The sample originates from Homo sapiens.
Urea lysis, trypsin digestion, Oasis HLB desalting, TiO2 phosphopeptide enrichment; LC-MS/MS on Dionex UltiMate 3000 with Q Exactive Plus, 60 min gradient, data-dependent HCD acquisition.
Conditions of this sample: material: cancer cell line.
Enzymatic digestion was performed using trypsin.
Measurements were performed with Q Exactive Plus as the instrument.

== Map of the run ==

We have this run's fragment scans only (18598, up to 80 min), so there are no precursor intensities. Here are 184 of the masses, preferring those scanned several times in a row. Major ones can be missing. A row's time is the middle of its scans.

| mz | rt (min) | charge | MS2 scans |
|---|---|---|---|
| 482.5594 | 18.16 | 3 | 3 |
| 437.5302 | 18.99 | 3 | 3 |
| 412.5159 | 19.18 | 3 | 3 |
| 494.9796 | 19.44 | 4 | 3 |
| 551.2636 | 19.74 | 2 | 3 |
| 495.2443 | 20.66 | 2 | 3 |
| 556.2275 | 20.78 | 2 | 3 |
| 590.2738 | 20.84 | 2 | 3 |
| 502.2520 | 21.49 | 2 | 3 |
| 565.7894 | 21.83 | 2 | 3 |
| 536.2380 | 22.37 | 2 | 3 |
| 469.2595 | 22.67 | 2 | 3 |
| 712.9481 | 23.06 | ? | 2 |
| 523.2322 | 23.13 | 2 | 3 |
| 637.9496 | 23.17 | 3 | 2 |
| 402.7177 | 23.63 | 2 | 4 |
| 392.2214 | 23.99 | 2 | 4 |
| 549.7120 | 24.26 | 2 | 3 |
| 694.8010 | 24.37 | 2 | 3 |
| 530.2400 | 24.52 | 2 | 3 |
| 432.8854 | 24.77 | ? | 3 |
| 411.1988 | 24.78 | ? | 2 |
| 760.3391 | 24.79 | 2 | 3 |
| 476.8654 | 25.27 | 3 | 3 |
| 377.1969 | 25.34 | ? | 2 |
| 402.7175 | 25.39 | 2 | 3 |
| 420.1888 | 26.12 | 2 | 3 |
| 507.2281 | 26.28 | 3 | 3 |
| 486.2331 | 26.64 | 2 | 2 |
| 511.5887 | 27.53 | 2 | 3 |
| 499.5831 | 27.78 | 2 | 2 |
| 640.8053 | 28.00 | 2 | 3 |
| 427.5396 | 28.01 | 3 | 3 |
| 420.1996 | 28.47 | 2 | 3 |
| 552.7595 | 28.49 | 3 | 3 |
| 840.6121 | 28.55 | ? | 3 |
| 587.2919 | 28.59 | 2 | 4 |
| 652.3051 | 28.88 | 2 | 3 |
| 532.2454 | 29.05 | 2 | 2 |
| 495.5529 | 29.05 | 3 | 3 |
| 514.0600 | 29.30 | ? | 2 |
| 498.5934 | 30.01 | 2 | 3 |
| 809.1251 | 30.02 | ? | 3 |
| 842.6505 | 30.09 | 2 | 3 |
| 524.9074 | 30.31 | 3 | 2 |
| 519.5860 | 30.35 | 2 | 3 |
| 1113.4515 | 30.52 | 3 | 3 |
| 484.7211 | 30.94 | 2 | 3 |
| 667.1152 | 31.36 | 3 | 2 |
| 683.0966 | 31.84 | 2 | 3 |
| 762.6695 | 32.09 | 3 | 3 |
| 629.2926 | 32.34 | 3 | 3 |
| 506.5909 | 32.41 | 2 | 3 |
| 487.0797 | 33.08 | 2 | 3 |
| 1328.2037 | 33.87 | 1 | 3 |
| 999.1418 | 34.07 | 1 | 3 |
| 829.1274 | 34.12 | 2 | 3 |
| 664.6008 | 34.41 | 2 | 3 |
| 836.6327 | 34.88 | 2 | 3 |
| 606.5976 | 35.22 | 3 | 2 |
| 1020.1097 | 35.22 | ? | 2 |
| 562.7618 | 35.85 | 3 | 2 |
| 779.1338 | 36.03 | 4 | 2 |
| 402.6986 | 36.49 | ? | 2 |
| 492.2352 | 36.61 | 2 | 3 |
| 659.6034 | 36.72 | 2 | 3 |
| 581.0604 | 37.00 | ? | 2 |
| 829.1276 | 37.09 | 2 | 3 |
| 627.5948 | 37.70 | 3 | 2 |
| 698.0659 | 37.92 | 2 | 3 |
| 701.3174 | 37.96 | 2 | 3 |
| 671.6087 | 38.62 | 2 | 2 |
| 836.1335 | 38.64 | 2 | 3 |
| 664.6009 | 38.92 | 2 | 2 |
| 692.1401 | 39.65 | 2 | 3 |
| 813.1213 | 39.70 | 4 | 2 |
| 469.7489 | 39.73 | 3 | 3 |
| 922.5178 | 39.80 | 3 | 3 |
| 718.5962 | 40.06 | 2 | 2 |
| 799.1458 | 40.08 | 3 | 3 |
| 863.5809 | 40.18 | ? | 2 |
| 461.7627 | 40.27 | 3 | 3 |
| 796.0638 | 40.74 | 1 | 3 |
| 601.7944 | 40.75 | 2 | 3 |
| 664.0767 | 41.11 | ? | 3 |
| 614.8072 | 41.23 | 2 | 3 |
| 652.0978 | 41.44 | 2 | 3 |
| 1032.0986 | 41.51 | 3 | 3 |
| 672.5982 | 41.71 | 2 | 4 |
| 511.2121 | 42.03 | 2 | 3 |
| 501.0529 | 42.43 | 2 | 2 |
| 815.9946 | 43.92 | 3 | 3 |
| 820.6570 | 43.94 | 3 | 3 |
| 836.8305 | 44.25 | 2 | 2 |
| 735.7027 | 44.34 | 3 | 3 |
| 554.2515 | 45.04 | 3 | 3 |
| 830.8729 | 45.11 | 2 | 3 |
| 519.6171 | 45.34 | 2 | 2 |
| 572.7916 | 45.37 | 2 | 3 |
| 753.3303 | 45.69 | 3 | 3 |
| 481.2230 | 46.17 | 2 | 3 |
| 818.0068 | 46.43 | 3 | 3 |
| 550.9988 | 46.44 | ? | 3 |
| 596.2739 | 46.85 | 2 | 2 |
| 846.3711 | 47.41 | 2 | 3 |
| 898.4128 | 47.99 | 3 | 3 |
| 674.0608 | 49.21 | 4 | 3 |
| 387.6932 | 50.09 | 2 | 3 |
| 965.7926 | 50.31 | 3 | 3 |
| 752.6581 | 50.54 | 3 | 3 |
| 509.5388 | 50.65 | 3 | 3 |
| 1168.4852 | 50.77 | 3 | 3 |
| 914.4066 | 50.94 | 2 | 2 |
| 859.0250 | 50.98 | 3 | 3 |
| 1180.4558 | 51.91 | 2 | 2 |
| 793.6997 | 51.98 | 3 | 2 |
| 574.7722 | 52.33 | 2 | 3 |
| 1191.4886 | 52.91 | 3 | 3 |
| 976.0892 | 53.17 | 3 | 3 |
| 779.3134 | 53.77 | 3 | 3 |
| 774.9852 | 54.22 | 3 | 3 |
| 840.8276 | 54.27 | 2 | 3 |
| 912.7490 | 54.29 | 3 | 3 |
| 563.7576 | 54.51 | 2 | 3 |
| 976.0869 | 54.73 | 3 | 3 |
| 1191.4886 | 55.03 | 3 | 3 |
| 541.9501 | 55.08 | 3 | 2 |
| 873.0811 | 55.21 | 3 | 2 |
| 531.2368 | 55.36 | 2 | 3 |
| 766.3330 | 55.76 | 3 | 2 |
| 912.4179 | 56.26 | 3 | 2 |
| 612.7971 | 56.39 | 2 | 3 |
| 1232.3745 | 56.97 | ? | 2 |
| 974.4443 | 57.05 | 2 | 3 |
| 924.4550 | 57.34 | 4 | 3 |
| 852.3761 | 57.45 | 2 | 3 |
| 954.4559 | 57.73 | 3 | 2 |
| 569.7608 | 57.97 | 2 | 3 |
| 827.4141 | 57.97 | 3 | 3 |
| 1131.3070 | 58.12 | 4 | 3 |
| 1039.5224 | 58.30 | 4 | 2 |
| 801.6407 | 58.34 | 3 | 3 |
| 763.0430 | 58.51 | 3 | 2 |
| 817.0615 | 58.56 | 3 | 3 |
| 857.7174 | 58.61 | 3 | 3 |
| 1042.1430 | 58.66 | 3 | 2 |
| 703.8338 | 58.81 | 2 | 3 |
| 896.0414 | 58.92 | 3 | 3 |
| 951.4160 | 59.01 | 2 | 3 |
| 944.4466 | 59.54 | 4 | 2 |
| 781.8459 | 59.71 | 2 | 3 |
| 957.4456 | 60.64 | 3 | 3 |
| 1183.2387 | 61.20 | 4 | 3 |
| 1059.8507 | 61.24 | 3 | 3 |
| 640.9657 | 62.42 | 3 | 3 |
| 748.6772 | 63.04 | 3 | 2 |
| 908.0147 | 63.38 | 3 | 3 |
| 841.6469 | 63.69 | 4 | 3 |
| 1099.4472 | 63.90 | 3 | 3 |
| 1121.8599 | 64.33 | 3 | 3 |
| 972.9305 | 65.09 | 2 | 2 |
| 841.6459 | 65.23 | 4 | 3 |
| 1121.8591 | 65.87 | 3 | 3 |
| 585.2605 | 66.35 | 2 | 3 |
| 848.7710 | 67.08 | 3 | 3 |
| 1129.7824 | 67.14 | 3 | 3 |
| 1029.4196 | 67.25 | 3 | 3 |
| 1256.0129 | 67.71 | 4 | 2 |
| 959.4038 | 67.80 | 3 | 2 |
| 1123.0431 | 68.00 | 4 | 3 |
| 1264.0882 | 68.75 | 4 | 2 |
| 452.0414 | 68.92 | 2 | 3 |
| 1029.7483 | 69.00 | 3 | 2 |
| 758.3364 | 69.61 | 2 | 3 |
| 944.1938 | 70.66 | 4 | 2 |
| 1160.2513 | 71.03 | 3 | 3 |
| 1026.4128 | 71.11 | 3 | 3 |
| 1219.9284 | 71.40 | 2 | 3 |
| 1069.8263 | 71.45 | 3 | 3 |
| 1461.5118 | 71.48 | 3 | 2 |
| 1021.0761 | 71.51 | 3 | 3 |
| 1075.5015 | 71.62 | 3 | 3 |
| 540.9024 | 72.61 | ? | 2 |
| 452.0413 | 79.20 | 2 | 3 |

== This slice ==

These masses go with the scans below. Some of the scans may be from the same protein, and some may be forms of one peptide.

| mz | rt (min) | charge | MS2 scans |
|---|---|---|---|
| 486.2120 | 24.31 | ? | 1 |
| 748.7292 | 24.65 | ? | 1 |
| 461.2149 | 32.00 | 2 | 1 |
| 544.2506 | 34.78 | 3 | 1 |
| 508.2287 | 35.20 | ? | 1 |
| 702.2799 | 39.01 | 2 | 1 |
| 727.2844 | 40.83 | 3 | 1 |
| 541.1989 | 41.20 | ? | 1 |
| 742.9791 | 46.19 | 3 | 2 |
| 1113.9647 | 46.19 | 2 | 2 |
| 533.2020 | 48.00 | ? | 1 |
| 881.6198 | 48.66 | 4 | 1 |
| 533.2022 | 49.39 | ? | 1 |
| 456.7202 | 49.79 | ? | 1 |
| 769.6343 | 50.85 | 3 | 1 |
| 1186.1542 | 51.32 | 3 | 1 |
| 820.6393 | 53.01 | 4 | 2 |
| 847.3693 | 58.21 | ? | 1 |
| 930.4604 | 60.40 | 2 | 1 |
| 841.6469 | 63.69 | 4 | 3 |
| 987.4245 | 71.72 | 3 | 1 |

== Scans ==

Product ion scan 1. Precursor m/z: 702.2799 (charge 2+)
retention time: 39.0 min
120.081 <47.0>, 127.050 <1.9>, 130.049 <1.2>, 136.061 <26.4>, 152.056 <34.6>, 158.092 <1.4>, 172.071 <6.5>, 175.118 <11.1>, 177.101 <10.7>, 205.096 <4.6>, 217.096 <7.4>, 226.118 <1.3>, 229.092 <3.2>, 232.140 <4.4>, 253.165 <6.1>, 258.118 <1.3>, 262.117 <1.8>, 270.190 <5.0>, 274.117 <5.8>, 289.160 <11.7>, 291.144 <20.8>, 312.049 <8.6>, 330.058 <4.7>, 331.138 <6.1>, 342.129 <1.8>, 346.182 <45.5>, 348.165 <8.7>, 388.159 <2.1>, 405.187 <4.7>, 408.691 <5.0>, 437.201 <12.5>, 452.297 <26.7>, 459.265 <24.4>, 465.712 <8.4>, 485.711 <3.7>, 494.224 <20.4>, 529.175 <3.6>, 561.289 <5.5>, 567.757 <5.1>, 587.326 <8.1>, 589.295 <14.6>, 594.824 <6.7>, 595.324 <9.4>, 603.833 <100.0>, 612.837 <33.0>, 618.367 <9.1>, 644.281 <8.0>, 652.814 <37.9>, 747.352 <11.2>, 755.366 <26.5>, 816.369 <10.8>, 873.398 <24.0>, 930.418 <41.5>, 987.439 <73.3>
Best match: GGGFGGGS(ph)C(cam)QLGGGR
Estimated confidence: 99%
Could also be: none
From: Keratin, type I cytoskeletal 13 (KRT13, P13646) (or a close relative), a common contaminant
Marked peaks: 120.081 (imm. F), 158.092 (y1-NH3), 172.071 (b3), 175.118 (y1), 177.101 (int GF-CO), 205.096 (int GF), 232.140 (y2), 262.117 (int GGF), 289.160 (y3), 346.182 (y4), 408.691 (y8-H3PO4++), 437.201 (y9-H3PO4++), 459.265 (y5), 465.712 (y10-H3PO4++), 494.224 (y11-H3PO4++), 567.757 (y12-H3PO4++), 587.326 (y6), 747.352 (y7), 816.369 (y8-H3PO4), 873.398 (y9-H3PO4), 930.418 (y10-H3PO4), 987.439 (y11-H3PO4)

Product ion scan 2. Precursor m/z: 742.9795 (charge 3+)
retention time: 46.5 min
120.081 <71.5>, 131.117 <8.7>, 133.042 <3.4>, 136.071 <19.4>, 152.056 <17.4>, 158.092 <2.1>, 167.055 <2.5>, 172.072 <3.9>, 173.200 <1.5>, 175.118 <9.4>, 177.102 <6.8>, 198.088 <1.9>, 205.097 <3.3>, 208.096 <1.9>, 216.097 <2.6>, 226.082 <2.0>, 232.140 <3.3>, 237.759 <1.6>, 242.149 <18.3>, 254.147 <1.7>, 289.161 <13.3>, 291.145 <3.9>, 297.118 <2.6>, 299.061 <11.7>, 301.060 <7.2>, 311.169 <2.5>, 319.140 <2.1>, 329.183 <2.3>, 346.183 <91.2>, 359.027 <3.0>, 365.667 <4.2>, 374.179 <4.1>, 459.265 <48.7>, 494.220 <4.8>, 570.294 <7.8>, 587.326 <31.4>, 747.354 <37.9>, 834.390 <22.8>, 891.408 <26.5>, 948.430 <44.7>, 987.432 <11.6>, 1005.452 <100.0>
Best match: LQSSSAS(ph)YGGGFGGGSC(cam)QLGGGR
Estimated confidence: 40%
Could also be: LQSSS(ph)ASYGGGFGGGSC(cam)QLGGGR (prob. 30%); LQSS(ph)SASYGGGFGGGSC(cam)QLGGGR (prob. 25%)
From: Keratin, type I cytoskeletal 13 (KRT13, P13646) (or a close relative), a common contaminant
Marked peaks, assuming the first: 120.081 (imm. F), 133.042 (imm. C(cam)), 158.092 (y1-NH3), 172.072 (int GGG), 175.118 (y1), 177.102 (int GF-CO), 198.088 (int QS-H2O), 205.097 (int GF), 216.097 (int QS), 232.140 (y2), 242.149 (b2), 289.161 (y3), 311.169 (b3-H2O), 319.140 (int GGGF), 329.183 (b3), 346.183 (y4), 365.667 (y7-NH3++), 374.179 (y7++), 459.265 (y5), 494.220 (y11-H2O++), 570.294 (y6-NH3), 587.326 (y6), 747.354 (y7), 834.390 (y8), 891.408 (y9), 948.430 (y10), 987.432 (y11-H2O), 1005.452 (y11)

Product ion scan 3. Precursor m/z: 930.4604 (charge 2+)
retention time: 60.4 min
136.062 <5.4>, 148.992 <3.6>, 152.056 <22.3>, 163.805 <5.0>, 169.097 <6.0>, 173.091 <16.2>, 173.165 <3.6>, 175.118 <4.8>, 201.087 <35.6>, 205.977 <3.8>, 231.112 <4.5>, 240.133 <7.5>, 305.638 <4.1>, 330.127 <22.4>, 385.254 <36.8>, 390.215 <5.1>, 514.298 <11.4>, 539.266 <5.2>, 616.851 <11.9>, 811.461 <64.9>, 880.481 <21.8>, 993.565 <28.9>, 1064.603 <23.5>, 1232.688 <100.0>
Best match: AEELSPAALS(ph)PSLEPIR
Estimated confidence: 99%
Could also be: none
From: Rho guanine nucleotide exchange factor 5 (ARHGEF5, Q12774)
Marked peaks: 169.097 (int PA), 173.091 (a2), 175.118 (y1), 201.087 (b2), 240.133 (int PAA), 330.127 (b3), 385.254 (y3), 514.298 (y4), 616.851 (y12-H3PO4++), 811.461 (y7), 880.481 (y8-H3PO4), 993.565 (y9-H3PO4), 1064.603 (y10-H3PO4), 1232.688 (y12-H3PO4)

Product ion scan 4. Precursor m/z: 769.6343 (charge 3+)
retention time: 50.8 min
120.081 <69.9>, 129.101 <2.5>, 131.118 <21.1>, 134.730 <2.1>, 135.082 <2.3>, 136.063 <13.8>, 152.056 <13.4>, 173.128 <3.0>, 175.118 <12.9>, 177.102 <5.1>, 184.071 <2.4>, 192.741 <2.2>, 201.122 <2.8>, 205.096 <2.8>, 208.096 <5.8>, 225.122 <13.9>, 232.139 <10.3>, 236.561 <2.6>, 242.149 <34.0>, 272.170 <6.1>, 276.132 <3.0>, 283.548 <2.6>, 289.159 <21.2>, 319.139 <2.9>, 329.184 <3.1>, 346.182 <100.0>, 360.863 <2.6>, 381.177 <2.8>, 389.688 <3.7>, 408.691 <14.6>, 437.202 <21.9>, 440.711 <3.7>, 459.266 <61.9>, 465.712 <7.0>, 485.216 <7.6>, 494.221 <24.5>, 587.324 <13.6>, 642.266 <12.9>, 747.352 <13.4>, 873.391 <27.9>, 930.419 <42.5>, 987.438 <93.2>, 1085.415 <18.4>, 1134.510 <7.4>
Best match: LQSS(ph)SASYGGGFGGGS(ph)C(cam)QLGGGR
Estimated confidence: 35%
Could also be: LQSSS(ph)ASYGGGFGGGS(ph)C(cam)QLGGGR (prob. 30%); LQSSSAS(ph)YGGGFGGGS(ph)C(cam)QLGGGR (prob. 20%); LQS(ph)SSASYGGGFGGGS(ph)C(cam)QLGGGR (prob. 5%)
From: Keratin, type I cytoskeletal 13 (KRT13, P13646) (or a close relative), a common contaminant
Marked peaks, assuming the first: 120.081 (imm. F), 175.118 (y1), 177.102 (int GF-CO), 205.096 (int GF), 225.122 (b2-NH3), 232.139 (y2), 242.149 (b2), 289.159 (y3), 319.139 (int GGGF), 329.184 (b3), 346.182 (y4), 408.691 (y8-H3PO4++), 437.202 (y9-H3PO4++), 459.266 (y5), 465.712 (y10-H3PO4++), 494.221 (y11-H3PO4++), 587.324 (y6), 747.352 (y7), 873.391 (y9-H3PO4), 930.419 (y10-H3PO4), 987.438 (y11-H3PO4), 1085.415 (y11), 1134.510 (y12-H3PO4)

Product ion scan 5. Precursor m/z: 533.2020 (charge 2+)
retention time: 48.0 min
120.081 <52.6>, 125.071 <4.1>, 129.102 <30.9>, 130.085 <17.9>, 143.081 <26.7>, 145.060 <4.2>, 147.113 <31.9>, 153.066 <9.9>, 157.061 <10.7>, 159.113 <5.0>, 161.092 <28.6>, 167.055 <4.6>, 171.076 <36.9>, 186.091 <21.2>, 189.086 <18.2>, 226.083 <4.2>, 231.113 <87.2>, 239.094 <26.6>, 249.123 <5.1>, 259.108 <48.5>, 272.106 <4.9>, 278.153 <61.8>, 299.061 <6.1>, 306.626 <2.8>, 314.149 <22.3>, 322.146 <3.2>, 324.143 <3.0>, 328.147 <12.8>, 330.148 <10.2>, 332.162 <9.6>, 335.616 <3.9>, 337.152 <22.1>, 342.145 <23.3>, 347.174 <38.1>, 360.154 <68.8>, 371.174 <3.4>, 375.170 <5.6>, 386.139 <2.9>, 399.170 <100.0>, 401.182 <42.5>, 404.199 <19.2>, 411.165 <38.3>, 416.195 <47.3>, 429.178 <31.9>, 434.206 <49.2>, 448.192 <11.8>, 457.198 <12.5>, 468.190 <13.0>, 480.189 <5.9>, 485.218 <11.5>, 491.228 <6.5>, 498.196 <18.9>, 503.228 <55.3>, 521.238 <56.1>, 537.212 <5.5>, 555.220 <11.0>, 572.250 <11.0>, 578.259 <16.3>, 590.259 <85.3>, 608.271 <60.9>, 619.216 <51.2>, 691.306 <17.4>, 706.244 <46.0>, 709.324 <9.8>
Best match: (pyro)-QFTSSSS(ph)MK
Estimated confidence: 90%
Could also be: none
From: Keratin, type I cytoskeletal 14 (KRT14, P02533) (or a close relative), a common contaminant
Marked peaks: 120.081 (imm. F), 129.102 (y1-H2O), 130.085 (y1-NH3), 147.113 (y1), 161.092 (int TS-CO), 171.076 (int TS-H2O), 189.086 (int TS), 231.113 (a2), 249.123 (int FT), 259.108 (b2), 278.153 (y2), 332.162 (a3), 342.145 (b3-H2O), 347.174 (y3-H3PO4), 360.154 (b3), 429.178 (b4-H2O), 434.206 (y4-H3PO4), 521.238 (y5-H3PO4), 608.271 (y6-H3PO4), 619.216 (y5), 706.244 (y6), 709.324 (y7-H3PO4)

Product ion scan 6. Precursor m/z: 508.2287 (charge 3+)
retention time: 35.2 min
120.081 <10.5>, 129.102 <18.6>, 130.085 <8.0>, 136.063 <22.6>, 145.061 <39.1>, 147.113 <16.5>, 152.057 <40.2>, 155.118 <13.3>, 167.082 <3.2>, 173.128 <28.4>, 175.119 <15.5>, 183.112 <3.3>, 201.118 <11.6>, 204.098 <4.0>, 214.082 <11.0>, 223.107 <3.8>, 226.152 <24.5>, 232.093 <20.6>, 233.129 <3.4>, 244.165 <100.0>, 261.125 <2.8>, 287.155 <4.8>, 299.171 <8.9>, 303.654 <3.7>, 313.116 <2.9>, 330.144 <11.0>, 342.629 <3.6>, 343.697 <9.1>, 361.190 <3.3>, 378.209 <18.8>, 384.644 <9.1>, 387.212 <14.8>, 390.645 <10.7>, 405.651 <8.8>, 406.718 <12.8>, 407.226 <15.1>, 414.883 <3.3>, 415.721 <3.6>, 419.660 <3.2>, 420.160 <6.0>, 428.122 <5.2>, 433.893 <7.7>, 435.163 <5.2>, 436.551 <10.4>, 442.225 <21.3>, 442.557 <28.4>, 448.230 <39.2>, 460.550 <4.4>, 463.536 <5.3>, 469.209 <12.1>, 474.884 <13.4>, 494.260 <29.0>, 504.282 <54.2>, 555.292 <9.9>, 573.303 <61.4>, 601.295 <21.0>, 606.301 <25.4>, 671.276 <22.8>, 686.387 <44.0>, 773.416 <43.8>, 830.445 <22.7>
Best match: KSLPM(ox)LSS(ph)GLT(ph)GR
Estimated confidence: 45%
Could also be: KSLPM(ox)LS(ph)S(ph)GLTGR (prob. 30%)
From: Bromo adjacent homology domain-containing 1 protein (BAHD1, Q8TBE0), if the peptide is right
Marked peaks, assuming the first: 175.119 (y1), 287.155 (b5++), 343.697 (b6++), 378.209 (b7-H2O++), 387.212 (b7++), 555.292 (b5-H2O), 573.303 (b5), 686.387 (b6), 773.416 (b7)

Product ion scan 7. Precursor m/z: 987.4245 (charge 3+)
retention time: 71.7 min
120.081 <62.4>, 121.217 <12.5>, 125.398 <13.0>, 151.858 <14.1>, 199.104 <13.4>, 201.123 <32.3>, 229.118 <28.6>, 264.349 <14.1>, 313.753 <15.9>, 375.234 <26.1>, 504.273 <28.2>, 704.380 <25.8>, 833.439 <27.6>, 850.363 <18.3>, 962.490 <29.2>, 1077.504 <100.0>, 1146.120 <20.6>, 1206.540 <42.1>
Best match: DLFETGLEDENNS(ph)PLEDEESLESIR
Estimated confidence: 75%
Could also be: DLFET(ph)GLEDENNSPLEDEESLESIR (prob. 10%)
From: Claspin (CLSPN, Q9HAW4)
Marked peaks, assuming the first: 120.081 (imm. F), 201.123 (a2), 229.118 (b2), 375.234 (y3), 504.273 (y4), 704.380 (y6), 833.439 (y7), 962.490 (y8), 1077.504 (y9), 1206.540 (y10)

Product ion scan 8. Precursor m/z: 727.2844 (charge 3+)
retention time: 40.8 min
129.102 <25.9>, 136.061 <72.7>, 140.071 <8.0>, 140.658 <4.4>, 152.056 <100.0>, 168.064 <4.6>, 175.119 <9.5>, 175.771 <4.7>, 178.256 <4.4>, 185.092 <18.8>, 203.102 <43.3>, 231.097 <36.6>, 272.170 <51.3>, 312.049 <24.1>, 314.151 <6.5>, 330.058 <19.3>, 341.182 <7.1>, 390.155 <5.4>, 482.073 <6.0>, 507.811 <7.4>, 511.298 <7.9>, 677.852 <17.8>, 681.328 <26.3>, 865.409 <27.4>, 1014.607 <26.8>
Best match: TEMDKSPFNS(ph)PSPQDS(ph)PR
Estimated confidence: 50%
Could also be: TEMDKS(ph)PFNSPSPQDS(ph)PR (prob. 35%)
From: Nuclear factor 1 C-type (NFIC, P08651)
Marked peaks, assuming the first: 175.119 (y1), 203.102 (a2), 231.097 (b2), 272.170 (y2), 390.155 (y6++), 681.328 (y6-H3PO4), 865.409 (y8-H3PO4)

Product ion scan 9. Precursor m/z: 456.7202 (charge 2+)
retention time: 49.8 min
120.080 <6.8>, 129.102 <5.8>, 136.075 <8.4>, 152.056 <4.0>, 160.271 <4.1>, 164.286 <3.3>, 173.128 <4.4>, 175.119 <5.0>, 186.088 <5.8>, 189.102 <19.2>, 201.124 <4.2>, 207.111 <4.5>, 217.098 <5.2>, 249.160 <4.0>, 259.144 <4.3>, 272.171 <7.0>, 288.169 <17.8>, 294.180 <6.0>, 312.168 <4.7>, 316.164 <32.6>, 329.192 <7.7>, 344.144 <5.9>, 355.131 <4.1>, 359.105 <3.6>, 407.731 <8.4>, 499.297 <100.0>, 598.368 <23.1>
Best match: S(ph)FVGLGPR
Estimated confidence: 99%
Could also be: none
From: Nuclear factor 1 C-type (NFIC, P08651)
Marked peaks: 120.080 (imm. F), 175.119 (y1), 217.098 (b2-H3PO4), 272.171 (y2), 312.168 (y3-NH3), 316.164 (b3-H3PO4), 329.192 (y3), 407.731 (parent-H3PO4++), 499.297 (y5), 598.368 (y6)

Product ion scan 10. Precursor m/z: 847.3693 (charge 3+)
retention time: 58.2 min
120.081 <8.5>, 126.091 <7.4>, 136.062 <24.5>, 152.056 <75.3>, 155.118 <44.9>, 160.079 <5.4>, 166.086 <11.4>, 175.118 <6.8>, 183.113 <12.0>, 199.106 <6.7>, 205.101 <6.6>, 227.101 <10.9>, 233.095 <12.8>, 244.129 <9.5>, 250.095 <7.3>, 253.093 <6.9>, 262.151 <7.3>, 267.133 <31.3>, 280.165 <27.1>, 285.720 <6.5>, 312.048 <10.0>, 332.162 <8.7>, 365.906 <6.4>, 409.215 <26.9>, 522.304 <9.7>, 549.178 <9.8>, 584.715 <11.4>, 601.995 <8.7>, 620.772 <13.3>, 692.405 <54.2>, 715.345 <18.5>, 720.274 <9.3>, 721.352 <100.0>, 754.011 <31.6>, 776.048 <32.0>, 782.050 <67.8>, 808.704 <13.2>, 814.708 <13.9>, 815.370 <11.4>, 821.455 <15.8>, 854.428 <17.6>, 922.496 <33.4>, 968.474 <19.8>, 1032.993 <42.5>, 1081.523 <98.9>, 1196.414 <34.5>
Best match: S(ph)LPELDRDKS(ph)DSDTEGLLFSR
Estimated confidence: 55%
Could also be: S(ph)LPELDRDKSDS(ph)DTEGLLFSR (prob. 45%)
From: Band 4.1-like protein 1 (EPB41L1, Q9H4G0)
Marked peaks, assuming the first: 120.081 (imm. F), 175.118 (y1), 183.113 (b2-H3PO4), 253.093 (a2), 262.151 (y2), 280.165 (b3-H3PO4), 409.215 (y3), 522.304 (y4), 692.405 (y6), 754.011 (y19+++), 814.708 (parent-H3PO4+++), 821.455 (y7), 854.428 (y15-H3PO4++), 922.496 (y8), 968.474 (y17-H3PO4++), 1032.993 (y18-H3PO4++), 1081.523 (y19-H3PO4++)

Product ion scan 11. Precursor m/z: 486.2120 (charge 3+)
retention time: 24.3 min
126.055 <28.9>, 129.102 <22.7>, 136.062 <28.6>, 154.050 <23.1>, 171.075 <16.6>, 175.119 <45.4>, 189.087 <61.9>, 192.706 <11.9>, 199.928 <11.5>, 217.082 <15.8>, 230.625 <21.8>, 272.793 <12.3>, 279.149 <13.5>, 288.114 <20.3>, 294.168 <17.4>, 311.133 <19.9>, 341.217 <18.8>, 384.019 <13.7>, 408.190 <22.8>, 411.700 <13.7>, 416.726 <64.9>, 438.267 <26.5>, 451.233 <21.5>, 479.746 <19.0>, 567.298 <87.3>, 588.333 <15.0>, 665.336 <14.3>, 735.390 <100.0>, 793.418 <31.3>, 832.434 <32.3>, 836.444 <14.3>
Best match: SEPSGS(ph)PPAPAHSR
Estimated confidence: 98%
Could also be: none
From: Transcription factor SOX-1 (SOX1, O00570)
Marked peaks: 175.119 (y1), 189.087 (a2), 217.082 (b2), 416.726 (y8++), 451.233 (y9-H3PO4++), 479.746 (y10-H3PO4++), 567.298 (y5), 735.390 (y7), 832.434 (y8)

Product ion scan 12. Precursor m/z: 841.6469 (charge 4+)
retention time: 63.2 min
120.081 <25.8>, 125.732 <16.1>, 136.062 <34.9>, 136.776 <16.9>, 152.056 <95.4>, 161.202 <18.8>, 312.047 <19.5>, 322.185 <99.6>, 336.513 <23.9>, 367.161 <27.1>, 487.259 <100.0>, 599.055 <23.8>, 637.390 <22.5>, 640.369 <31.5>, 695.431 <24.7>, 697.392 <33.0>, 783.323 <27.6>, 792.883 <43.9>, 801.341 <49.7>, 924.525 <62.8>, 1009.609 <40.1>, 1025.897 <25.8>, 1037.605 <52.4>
Best match: no reliable match

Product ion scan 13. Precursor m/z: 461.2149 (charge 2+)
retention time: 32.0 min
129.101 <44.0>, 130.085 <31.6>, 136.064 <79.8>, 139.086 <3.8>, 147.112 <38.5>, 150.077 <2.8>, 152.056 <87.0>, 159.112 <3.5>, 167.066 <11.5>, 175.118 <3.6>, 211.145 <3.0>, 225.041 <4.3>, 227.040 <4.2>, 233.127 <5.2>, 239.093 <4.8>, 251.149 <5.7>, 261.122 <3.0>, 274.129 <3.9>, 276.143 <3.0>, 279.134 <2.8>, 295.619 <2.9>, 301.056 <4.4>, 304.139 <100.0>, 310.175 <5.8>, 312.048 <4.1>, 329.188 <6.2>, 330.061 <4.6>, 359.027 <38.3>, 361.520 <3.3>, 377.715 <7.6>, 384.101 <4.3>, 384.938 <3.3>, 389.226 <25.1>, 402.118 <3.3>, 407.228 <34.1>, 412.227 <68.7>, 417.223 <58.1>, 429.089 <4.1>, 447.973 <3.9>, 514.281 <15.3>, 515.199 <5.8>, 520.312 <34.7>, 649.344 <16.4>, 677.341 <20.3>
Best match: S(ph)PHIPYK
Estimated confidence: 99%
Could also be: none
From: Ubiquitin carboxyl-terminal hydrolase 22 (USP22, Q9UPT9)
Marked peaks: 129.101 (y1-H2O), 130.085 (y1-NH3), 147.112 (y1), 211.145 (int IP), 233.127 (int PY-CO), 251.149 (int HI), 261.122 (int PY), 304.139 (b3-H3PO4), 310.175 (y2), 329.188 (y5++), 377.715 (y6++), 402.118 (b3), 407.228 (y3), 412.227 (parent-H3PO4++), 417.223 (b4-H3PO4), 514.281 (b5-H3PO4), 515.199 (b4), 520.312 (y4), 677.341 (b6-H3PO4)

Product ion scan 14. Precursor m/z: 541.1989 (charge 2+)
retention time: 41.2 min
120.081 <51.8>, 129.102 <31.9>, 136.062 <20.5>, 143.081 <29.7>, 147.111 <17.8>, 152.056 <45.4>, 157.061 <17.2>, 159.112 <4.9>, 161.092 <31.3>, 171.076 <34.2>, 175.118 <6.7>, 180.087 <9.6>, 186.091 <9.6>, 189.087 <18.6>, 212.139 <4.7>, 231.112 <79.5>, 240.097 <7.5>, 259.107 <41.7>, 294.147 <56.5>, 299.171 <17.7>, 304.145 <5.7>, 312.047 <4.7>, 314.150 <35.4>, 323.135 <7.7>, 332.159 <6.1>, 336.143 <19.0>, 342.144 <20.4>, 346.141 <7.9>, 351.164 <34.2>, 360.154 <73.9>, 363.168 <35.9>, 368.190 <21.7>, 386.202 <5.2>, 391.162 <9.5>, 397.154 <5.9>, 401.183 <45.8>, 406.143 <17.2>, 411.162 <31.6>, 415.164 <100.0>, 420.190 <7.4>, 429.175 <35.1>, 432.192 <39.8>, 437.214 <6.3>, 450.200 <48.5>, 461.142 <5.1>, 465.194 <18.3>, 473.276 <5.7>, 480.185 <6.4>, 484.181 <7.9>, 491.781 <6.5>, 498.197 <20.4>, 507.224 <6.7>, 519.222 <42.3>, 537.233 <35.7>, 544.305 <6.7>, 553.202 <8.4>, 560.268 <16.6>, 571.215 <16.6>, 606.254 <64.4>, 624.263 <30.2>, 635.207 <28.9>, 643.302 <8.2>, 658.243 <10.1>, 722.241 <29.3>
Against scan 5, this peptide measures about 15.99 Da heavier. Shared peaks include that scan's b2, b3 and y1. Moved by the same mass: scan 5's y2 to 294.147, y5 to 635.207, y6 to 722.241.
Best match: (pyro)-QFTSSSS(ph)M(ox)K
Estimated confidence: 95%
Could also be: none
From: Keratin, type I cytoskeletal 14 (KRT14, P02533) (or a close relative), a common contaminant
Marked peaks: 120.081 (imm. F), 129.102 (y1-H2O), 147.111 (y1), 231.112 (a2), 259.107 (b2), 294.147 (y2), 332.159 (a3), 342.144 (b3-H2O), 360.154 (b3), 363.168 (y3-H3PO4), 429.175 (b4-H2O), 450.200 (y4-H3PO4), 461.142 (y3), 484.181 (y4-CH4SO), 537.233 (y5-H3PO4), 624.263 (y6-H3PO4), 635.207 (y5), 658.243 (y6-CH4SO), 722.241 (y6)

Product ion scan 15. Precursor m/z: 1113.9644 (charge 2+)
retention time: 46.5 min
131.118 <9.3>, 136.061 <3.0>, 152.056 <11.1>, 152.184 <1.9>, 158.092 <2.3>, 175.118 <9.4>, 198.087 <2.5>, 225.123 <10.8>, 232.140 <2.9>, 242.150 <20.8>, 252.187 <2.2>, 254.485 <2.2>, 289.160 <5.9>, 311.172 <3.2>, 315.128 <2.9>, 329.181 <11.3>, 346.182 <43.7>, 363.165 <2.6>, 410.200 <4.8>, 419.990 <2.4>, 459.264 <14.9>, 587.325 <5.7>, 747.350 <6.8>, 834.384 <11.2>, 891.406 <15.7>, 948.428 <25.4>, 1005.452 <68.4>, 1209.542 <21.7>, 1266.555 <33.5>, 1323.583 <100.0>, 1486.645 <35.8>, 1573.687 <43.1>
Relative to scan 1, this peptide measures about 823.37 Da heavier. Shared peaks include that scan's y1, y2, y3, y4, y5, y6 and y7.
Best match: LQSS(ph)SASYGGGFGGGSC(cam)QLGGGR
Estimated confidence: 65%
Could also be: LQSSS(ph)ASYGGGFGGGSC(cam)QLGGGR (prob. 20%); LQS(ph)SSASYGGGFGGGSC(cam)QLGGGR (prob. 5%)
From: Keratin, type I cytoskeletal 13 (KRT13, P13646) (or a close relative), a common contaminant
Marked peaks, assuming the first: 158.092 (y1-NH3), 175.118 (y1), 225.123 (b2-NH3), 232.140 (y2), 242.150 (b2), 289.160 (y3), 311.172 (b3-H2O), 329.181 (b3), 346.182 (y4), 459.264 (y5), 587.325 (y6), 747.350 (y7), 834.384 (y8), 891.406 (y9), 948.428 (y10), 1005.452 (y11), 1209.542 (y13), 1266.555 (y14), 1323.583 (y15), 1486.645 (y16), 1573.687 (y17)

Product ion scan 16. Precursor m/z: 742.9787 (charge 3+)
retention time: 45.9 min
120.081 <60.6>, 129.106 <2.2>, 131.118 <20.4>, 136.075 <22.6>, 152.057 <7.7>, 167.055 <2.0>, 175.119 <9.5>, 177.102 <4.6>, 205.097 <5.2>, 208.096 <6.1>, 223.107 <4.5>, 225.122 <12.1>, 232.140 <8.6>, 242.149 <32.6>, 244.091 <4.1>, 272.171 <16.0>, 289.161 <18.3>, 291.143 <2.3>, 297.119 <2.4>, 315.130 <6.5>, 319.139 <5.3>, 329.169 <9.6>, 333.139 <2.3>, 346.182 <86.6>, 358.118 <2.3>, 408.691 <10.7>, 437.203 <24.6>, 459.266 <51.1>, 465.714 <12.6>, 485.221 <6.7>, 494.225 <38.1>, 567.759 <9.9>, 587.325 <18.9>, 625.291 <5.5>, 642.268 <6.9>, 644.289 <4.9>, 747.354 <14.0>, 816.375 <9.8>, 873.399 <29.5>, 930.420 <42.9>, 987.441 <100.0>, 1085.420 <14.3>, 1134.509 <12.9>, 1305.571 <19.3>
Relative to scan 1, the neutral mass is about 823.37 Da heavier. Shared peaks include scan 1's y1, y2, y3, y4, y5, y6 and y7.
Best match: LQSSSASYGGGFGGGS(ph)C(cam)QLGGGR
Estimated confidence: 99%
Could also be: none
From: Keratin, type I cytoskeletal 13 (KRT13, P13646) (or a close relative), a common contaminant
Marked peaks: 120.081 (imm. F), 136.075 (imm. Y), 175.119 (y1), 177.102 (int GF-CO), 205.097 (int GF), 225.122 (b2-NH3), 232.140 (y2), 242.149 (b2), 289.161 (y3), 319.139 (int GGGF), 333.139 (int SSSA), 346.182 (y4), 408.691 (y8-H3PO4++), 437.203 (y9-H3PO4++), 459.266 (y5), 465.714 (y10-H3PO4++), 494.225 (y11-H3PO4++), 567.759 (y12-H3PO4++), 587.325 (y6), 644.289 (b7-NH3), 747.354 (y7), 816.375 (y8-H3PO4), 873.399 (y9-H3PO4), 930.420 (y10-H3PO4), 987.441 (y11-H3PO4), 1085.420 (y11), 1134.509 (y12-H3PO4), 1305.571 (y15-H3PO4)

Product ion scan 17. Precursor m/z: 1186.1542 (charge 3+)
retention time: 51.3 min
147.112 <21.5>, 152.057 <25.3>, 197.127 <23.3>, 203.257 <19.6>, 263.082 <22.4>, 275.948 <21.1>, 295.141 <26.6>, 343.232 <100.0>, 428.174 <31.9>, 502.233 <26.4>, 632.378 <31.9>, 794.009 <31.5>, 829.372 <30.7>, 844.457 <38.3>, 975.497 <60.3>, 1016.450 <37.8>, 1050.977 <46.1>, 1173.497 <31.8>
Best match: GAPSQDDESGGIEDS(ph)PDRGAC(cam)STPDMPQFEPVK
Estimated confidence: 50%
Could also be: none
From: Band 4.1-like protein 1 (EPB41L1, Q9H4G0), if the peptide is right
Marked peaks: 147.112 (y1), 197.127 (int PV), 295.141 (b4-H2O), 343.232 (y3), 428.174 (int PSQD), 844.457 (y7), 975.497 (y8), 1016.450 (y18++), 1050.977 (y19-H3PO4++)

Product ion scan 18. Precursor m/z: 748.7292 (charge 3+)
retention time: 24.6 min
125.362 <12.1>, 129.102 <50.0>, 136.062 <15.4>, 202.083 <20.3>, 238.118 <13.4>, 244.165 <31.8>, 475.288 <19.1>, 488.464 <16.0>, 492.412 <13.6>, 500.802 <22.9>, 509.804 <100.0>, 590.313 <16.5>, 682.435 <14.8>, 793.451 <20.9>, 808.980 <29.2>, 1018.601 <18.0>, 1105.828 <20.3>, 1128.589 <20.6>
Best match: NSSNKPAVTTKS(ph)PAVKPAAAPK
Estimated confidence: 55%
Could also be: none
From: Nucleolar and coiled-body phosphoprotein 1 (NOLC1, Q14978), if the peptide is right
Marked peaks: 129.102 (y1-H2O), 202.083 (b2), 244.165 (y2), 475.288 (y10++), 509.804 (y11-H3PO4++), 682.435 (y7), 1018.601 (y11-H3PO4), 1128.589 (b11)

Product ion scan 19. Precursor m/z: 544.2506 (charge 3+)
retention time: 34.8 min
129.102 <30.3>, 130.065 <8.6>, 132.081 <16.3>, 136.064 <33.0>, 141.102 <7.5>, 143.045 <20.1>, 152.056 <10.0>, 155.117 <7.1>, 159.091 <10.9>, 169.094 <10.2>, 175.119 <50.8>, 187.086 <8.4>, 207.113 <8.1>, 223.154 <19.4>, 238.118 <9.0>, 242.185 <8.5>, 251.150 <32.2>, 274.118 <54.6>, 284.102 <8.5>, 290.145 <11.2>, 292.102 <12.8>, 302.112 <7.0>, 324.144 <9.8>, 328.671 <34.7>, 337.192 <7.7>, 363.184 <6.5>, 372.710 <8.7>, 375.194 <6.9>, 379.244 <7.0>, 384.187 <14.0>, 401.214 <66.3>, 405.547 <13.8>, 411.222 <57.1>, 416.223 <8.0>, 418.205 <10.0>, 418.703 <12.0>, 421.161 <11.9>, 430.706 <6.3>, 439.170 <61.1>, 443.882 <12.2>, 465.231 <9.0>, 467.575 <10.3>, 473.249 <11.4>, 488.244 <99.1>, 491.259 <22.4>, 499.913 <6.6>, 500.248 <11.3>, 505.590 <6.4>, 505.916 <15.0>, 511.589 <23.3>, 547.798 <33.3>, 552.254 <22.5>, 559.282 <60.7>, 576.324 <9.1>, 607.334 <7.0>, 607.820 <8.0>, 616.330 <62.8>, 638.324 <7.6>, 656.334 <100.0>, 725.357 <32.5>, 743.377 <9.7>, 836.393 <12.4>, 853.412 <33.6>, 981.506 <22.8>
Best match: DWHLKQS(ph)PASPER
Estimated confidence: 99%
Could also be: none
From: Keratin, type I cytoskeletal 13 (KRT13, P13646) (or a close relative), a common contaminant
Marked peaks: 159.091 (imm. W), 175.119 (y1), 223.154 (int HL-CO), 242.185 (int LK), 251.150 (int HL), 274.118 (a2), 284.102 (b2-H2O), 302.112 (b2), 324.144 (int WH), 328.671 (y6++), 363.184 (y7-H3PO4++), 379.244 (int HLK), 384.187 (y3-NH3), 401.214 (y3), 421.161 (b3-H2O), 439.170 (b3), 443.882 (y11+++), 488.244 (y4), 491.259 (y9-H3PO4++), 511.589 (parent-H3PO4+++), 547.798 (y10-H3PO4++), 552.254 (b4), 559.282 (y5), 616.330 (y11-H3PO4++), 638.324 (y6-H2O), 656.334 (y6), 725.357 (y7-H3PO4), 853.412 (y8-H3PO4), 981.506 (y9-H3PO4)

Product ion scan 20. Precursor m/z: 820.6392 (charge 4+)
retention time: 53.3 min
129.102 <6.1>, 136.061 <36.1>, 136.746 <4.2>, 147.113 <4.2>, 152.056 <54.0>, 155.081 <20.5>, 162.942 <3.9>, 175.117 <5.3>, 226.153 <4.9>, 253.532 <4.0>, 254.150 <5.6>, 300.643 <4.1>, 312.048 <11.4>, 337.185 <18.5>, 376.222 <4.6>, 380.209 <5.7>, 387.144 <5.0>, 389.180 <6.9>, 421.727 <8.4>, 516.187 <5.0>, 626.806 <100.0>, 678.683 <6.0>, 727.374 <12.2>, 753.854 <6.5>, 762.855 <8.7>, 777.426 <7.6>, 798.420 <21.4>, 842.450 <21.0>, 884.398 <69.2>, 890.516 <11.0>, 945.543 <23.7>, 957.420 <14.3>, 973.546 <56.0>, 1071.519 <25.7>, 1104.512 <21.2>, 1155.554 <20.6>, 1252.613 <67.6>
Best match: T(ph)PPRDLPTIPGVTSPSSDEPPMEASQSHLR
Estimated confidence: 80%
Could also be: TPPRDLPT(ph)IPGVTSPSSDEPPMEASQSHLR (prob. 5%)
From: Eukaryotic translation initiation factor 4E-binding protein 1 (EIF4EBP1, Q13541)
Marked peaks, assuming the first: 155.081 (int PG), 175.117 (y1), 254.150 (int PGV), 380.209 (b7-H3PO4++), 626.806 (y11++), 727.374 (y6), 798.420 (y7), 884.398 (y16++), 973.546 (b9-H3PO4), 1071.519 (b9), 1155.554 (y10), 1252.613 (y11)

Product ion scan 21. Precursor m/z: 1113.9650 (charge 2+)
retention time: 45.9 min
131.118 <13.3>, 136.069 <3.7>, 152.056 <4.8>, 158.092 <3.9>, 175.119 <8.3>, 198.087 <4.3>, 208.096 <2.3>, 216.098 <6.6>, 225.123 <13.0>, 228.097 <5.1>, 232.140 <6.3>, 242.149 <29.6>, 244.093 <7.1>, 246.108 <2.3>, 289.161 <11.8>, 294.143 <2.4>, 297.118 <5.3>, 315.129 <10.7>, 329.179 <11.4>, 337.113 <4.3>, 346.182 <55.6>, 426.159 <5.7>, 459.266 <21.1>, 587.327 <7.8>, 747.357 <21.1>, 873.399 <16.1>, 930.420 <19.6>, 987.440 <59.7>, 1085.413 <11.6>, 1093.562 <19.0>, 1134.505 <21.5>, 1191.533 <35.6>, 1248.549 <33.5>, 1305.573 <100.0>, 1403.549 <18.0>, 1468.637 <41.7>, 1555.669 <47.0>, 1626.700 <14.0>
Same neutral mass as scan 16, at another charge and at about the same time. Recurring here: that scan's y1, y2, y3, y4, y5, y6, y7 and y11.
Best match: LQSSSASYGGGFGGGS(ph)C(cam)QLGGGR
Estimated confidence: 99%
Could also be: none
From: Keratin, type I cytoskeletal 13 (KRT13, P13646) (or a close relative), a common contaminant
Marked peaks: 158.092 (y1-NH3), 175.119 (y1), 198.087 (int QS-H2O), 216.098 (int QS), 225.123 (b2-NH3), 228.097 (int SSA-H2O), 232.140 (y2), 242.149 (b2), 246.108 (int SSA), 289.161 (y3), 329.179 (b3), 346.182 (y4), 459.266 (y5), 587.327 (y6), 747.357 (y7), 873.399 (y9-H3PO4), 930.420 (y10-H3PO4), 987.440 (y11-H3PO4), 1085.413 (y11), 1134.505 (y12-H3PO4), 1191.533 (y13-H3PO4), 1248.549 (y14-H3PO4), 1305.573 (y15-H3PO4), 1403.549 (y15), 1468.637 (y16-H3PO4), 1555.669 (y17-H3PO4), 1626.700 (y18-H3PO4)

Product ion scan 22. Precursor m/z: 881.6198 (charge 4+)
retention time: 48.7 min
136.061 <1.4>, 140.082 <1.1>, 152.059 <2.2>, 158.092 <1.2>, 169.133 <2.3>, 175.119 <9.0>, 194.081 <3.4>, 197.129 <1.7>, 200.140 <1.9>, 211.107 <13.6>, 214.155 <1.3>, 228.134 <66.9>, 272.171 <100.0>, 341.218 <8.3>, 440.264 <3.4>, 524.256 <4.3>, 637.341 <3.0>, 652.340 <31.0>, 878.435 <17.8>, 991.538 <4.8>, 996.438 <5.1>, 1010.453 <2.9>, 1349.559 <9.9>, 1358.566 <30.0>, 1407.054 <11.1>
Best match: VQIPVS(ph)RPDPEPVS(ph)DNEEDSYDEEIHDPR
Estimated confidence: 30%
Could also be: VQIPVS(ph)RPDPEPVSDNEEDS(ph)YDEEIHDPR (prob. 25%); VQIPVSRPDPEPVS(ph)DNEEDS(ph)YDEEIHDPR (prob. 10%); VQIPVS(ph)RPDPEPVSDNEEDSY(ph)DEEIHDPR (prob. 10%)
From: Tight junction protein 1 (TJP1, Q07157), if the peptide is right
Marked peaks, assuming the first: 158.092 (y1-NH3), 169.133 (int PV-CO), 175.119 (y1), 197.129 (int PV), 200.140 (a2), 211.107 (b2-NH3), 228.134 (b2), 272.171 (y2), 341.218 (b3), 524.256 (y4), 637.341 (y5), 1010.453 (y8)

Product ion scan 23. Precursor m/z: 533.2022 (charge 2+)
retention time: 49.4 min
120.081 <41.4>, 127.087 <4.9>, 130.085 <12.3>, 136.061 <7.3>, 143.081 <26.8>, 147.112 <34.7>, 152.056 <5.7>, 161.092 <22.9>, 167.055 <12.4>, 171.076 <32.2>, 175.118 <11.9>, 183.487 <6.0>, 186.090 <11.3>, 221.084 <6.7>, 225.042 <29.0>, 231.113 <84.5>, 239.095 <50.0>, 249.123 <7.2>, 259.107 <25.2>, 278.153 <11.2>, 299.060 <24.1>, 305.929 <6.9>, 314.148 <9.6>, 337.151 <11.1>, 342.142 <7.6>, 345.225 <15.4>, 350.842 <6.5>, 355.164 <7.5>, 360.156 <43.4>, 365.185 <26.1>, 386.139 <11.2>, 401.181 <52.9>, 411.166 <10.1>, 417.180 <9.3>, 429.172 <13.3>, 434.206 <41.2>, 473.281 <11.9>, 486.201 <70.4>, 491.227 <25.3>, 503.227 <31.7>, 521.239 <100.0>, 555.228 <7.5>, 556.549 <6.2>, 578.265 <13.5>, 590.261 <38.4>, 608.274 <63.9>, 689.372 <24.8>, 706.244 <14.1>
The same precursor as scan 5. A modification may sit on another residue here, which would move the fragments between the two sites. Recurring here: scan 5's b2, b3, y1, y2 and y6.
Best match: (pyro)-QFTSSS(ph)SMK
Estimated confidence: 75%
Could also be: (pyro)-QFTSS(ph)SSMK (prob. 10%); (pyro)-QFTS(ph)SSSMK (prob. 5%)
From: Keratin, type I cytoskeletal 14 (KRT14, P02533) (or a close relative), a common contaminant
Marked peaks, assuming the first: 120.081 (imm. F), 130.085 (y1-NH3), 147.112 (y1), 231.113 (a2), 249.123 (int FT), 259.107 (b2), 278.153 (y2), 342.142 (b3-H2O), 355.164 (y7-H3PO4++), 360.156 (b3), 365.185 (y3), 429.172 (b4-H2O), 434.206 (y4-H3PO4), 521.239 (y5-H3PO4), 608.274 (y6-H3PO4), 706.244 (y6)

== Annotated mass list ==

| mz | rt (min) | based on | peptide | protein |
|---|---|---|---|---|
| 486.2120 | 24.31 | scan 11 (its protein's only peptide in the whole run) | SEPSGS(ph)PPAPAHSR | SOX1 (rests on one peptide) |
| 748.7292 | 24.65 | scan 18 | NSSNKPAVTTKS(ph)PAVKPAAAPK (uncertain) | NOLC1, if the peptide is right |
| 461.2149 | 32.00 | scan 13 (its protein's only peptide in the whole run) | S(ph)PHIPYK | USP22 (rests on one peptide) |
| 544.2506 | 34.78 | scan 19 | DWHLKQS(ph)PASPER | KRT13 (or a close relative), a contaminant |
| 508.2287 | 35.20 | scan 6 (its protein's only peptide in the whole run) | KSLPM(ox)LSS(ph)GLT(ph)GR (only a guess) | BAHD1, if the peptide is right (rests on one peptide) |
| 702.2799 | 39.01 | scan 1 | GGGFGGGS(ph)C(cam)QLGGGR | KRT13 (or a close relative), a contaminant |
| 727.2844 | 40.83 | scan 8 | TEMDKSPFNS(ph)PSPQDS(ph)PR (site uncertain) | NFIC |
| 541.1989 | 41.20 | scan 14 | (pyro)-QFTSSSS(ph)M(ox)K | KRT14 (or a close relative), a contaminant |
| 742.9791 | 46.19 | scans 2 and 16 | LQSSSASYGGGFGGGS(ph)C(cam)QLGGGR | KRT13 (or a close relative), a contaminant |
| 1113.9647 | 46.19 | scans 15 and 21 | LQSSSASYGGGFGGGS(ph)C(cam)QLGGGR | KRT13 (or a close relative), a contaminant |
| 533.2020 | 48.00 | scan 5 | (pyro)-QFTSSSS(ph)MK | KRT14 (or a close relative), a contaminant |
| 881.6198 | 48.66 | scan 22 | VQIPVS(ph)RPDPEPVS(ph)DNEEDSYDEEIHDPR (only a guess) | TJP1, if the peptide is right |
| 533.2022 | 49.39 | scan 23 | (pyro)-QFTSSS(ph)SMK (site uncertain) | KRT14 (or a close relative), a contaminant |
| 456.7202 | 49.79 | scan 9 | S(ph)FVGLGPR | NFIC |
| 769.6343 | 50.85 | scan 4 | LQSS(ph)SASYGGGFGGGS(ph)C(cam)QLGGGR (site uncertain) | KRT13 (or a close relative), a contaminant |
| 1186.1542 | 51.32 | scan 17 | GAPSQDDESGGIEDS(ph)PDRGAC(cam)STPDMPQFEPVK (uncertain) | EPB41L1, if the peptide is right |
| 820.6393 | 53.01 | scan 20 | T(ph)PPRDLPTIPGVTSPSSDEPPMEASQSHLR (site uncertain) | EIF4EBP1 |
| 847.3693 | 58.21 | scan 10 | S(ph)LPELDRDKS(ph)DSDTEGLLFSR (site uncertain) | EPB41L1 |
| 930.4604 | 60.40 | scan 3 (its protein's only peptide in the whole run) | AEELSPAALS(ph)PSLEPIR | ARHGEF5 (rests on one peptide) |
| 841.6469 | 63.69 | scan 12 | unassigned | - |
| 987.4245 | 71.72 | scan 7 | DLFETGLEDENNS(ph)PLEDEESLESIR (site uncertain) | CLSPN |

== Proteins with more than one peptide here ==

- Scans 1, 2, 4, 15, 16, 19 and 21: 3 peptides of Keratin, type I cytoskeletal 13 (KRT13, P13646), a common contaminant. These scans cover residues 5-27 and 138-150 of its 458 residues.
- Scans 8 and 9: 2 peptides of Nuclear factor 1 C-type (NFIC, P08651). These scans cover residues 328-345 and 487-494 of its 508 residues.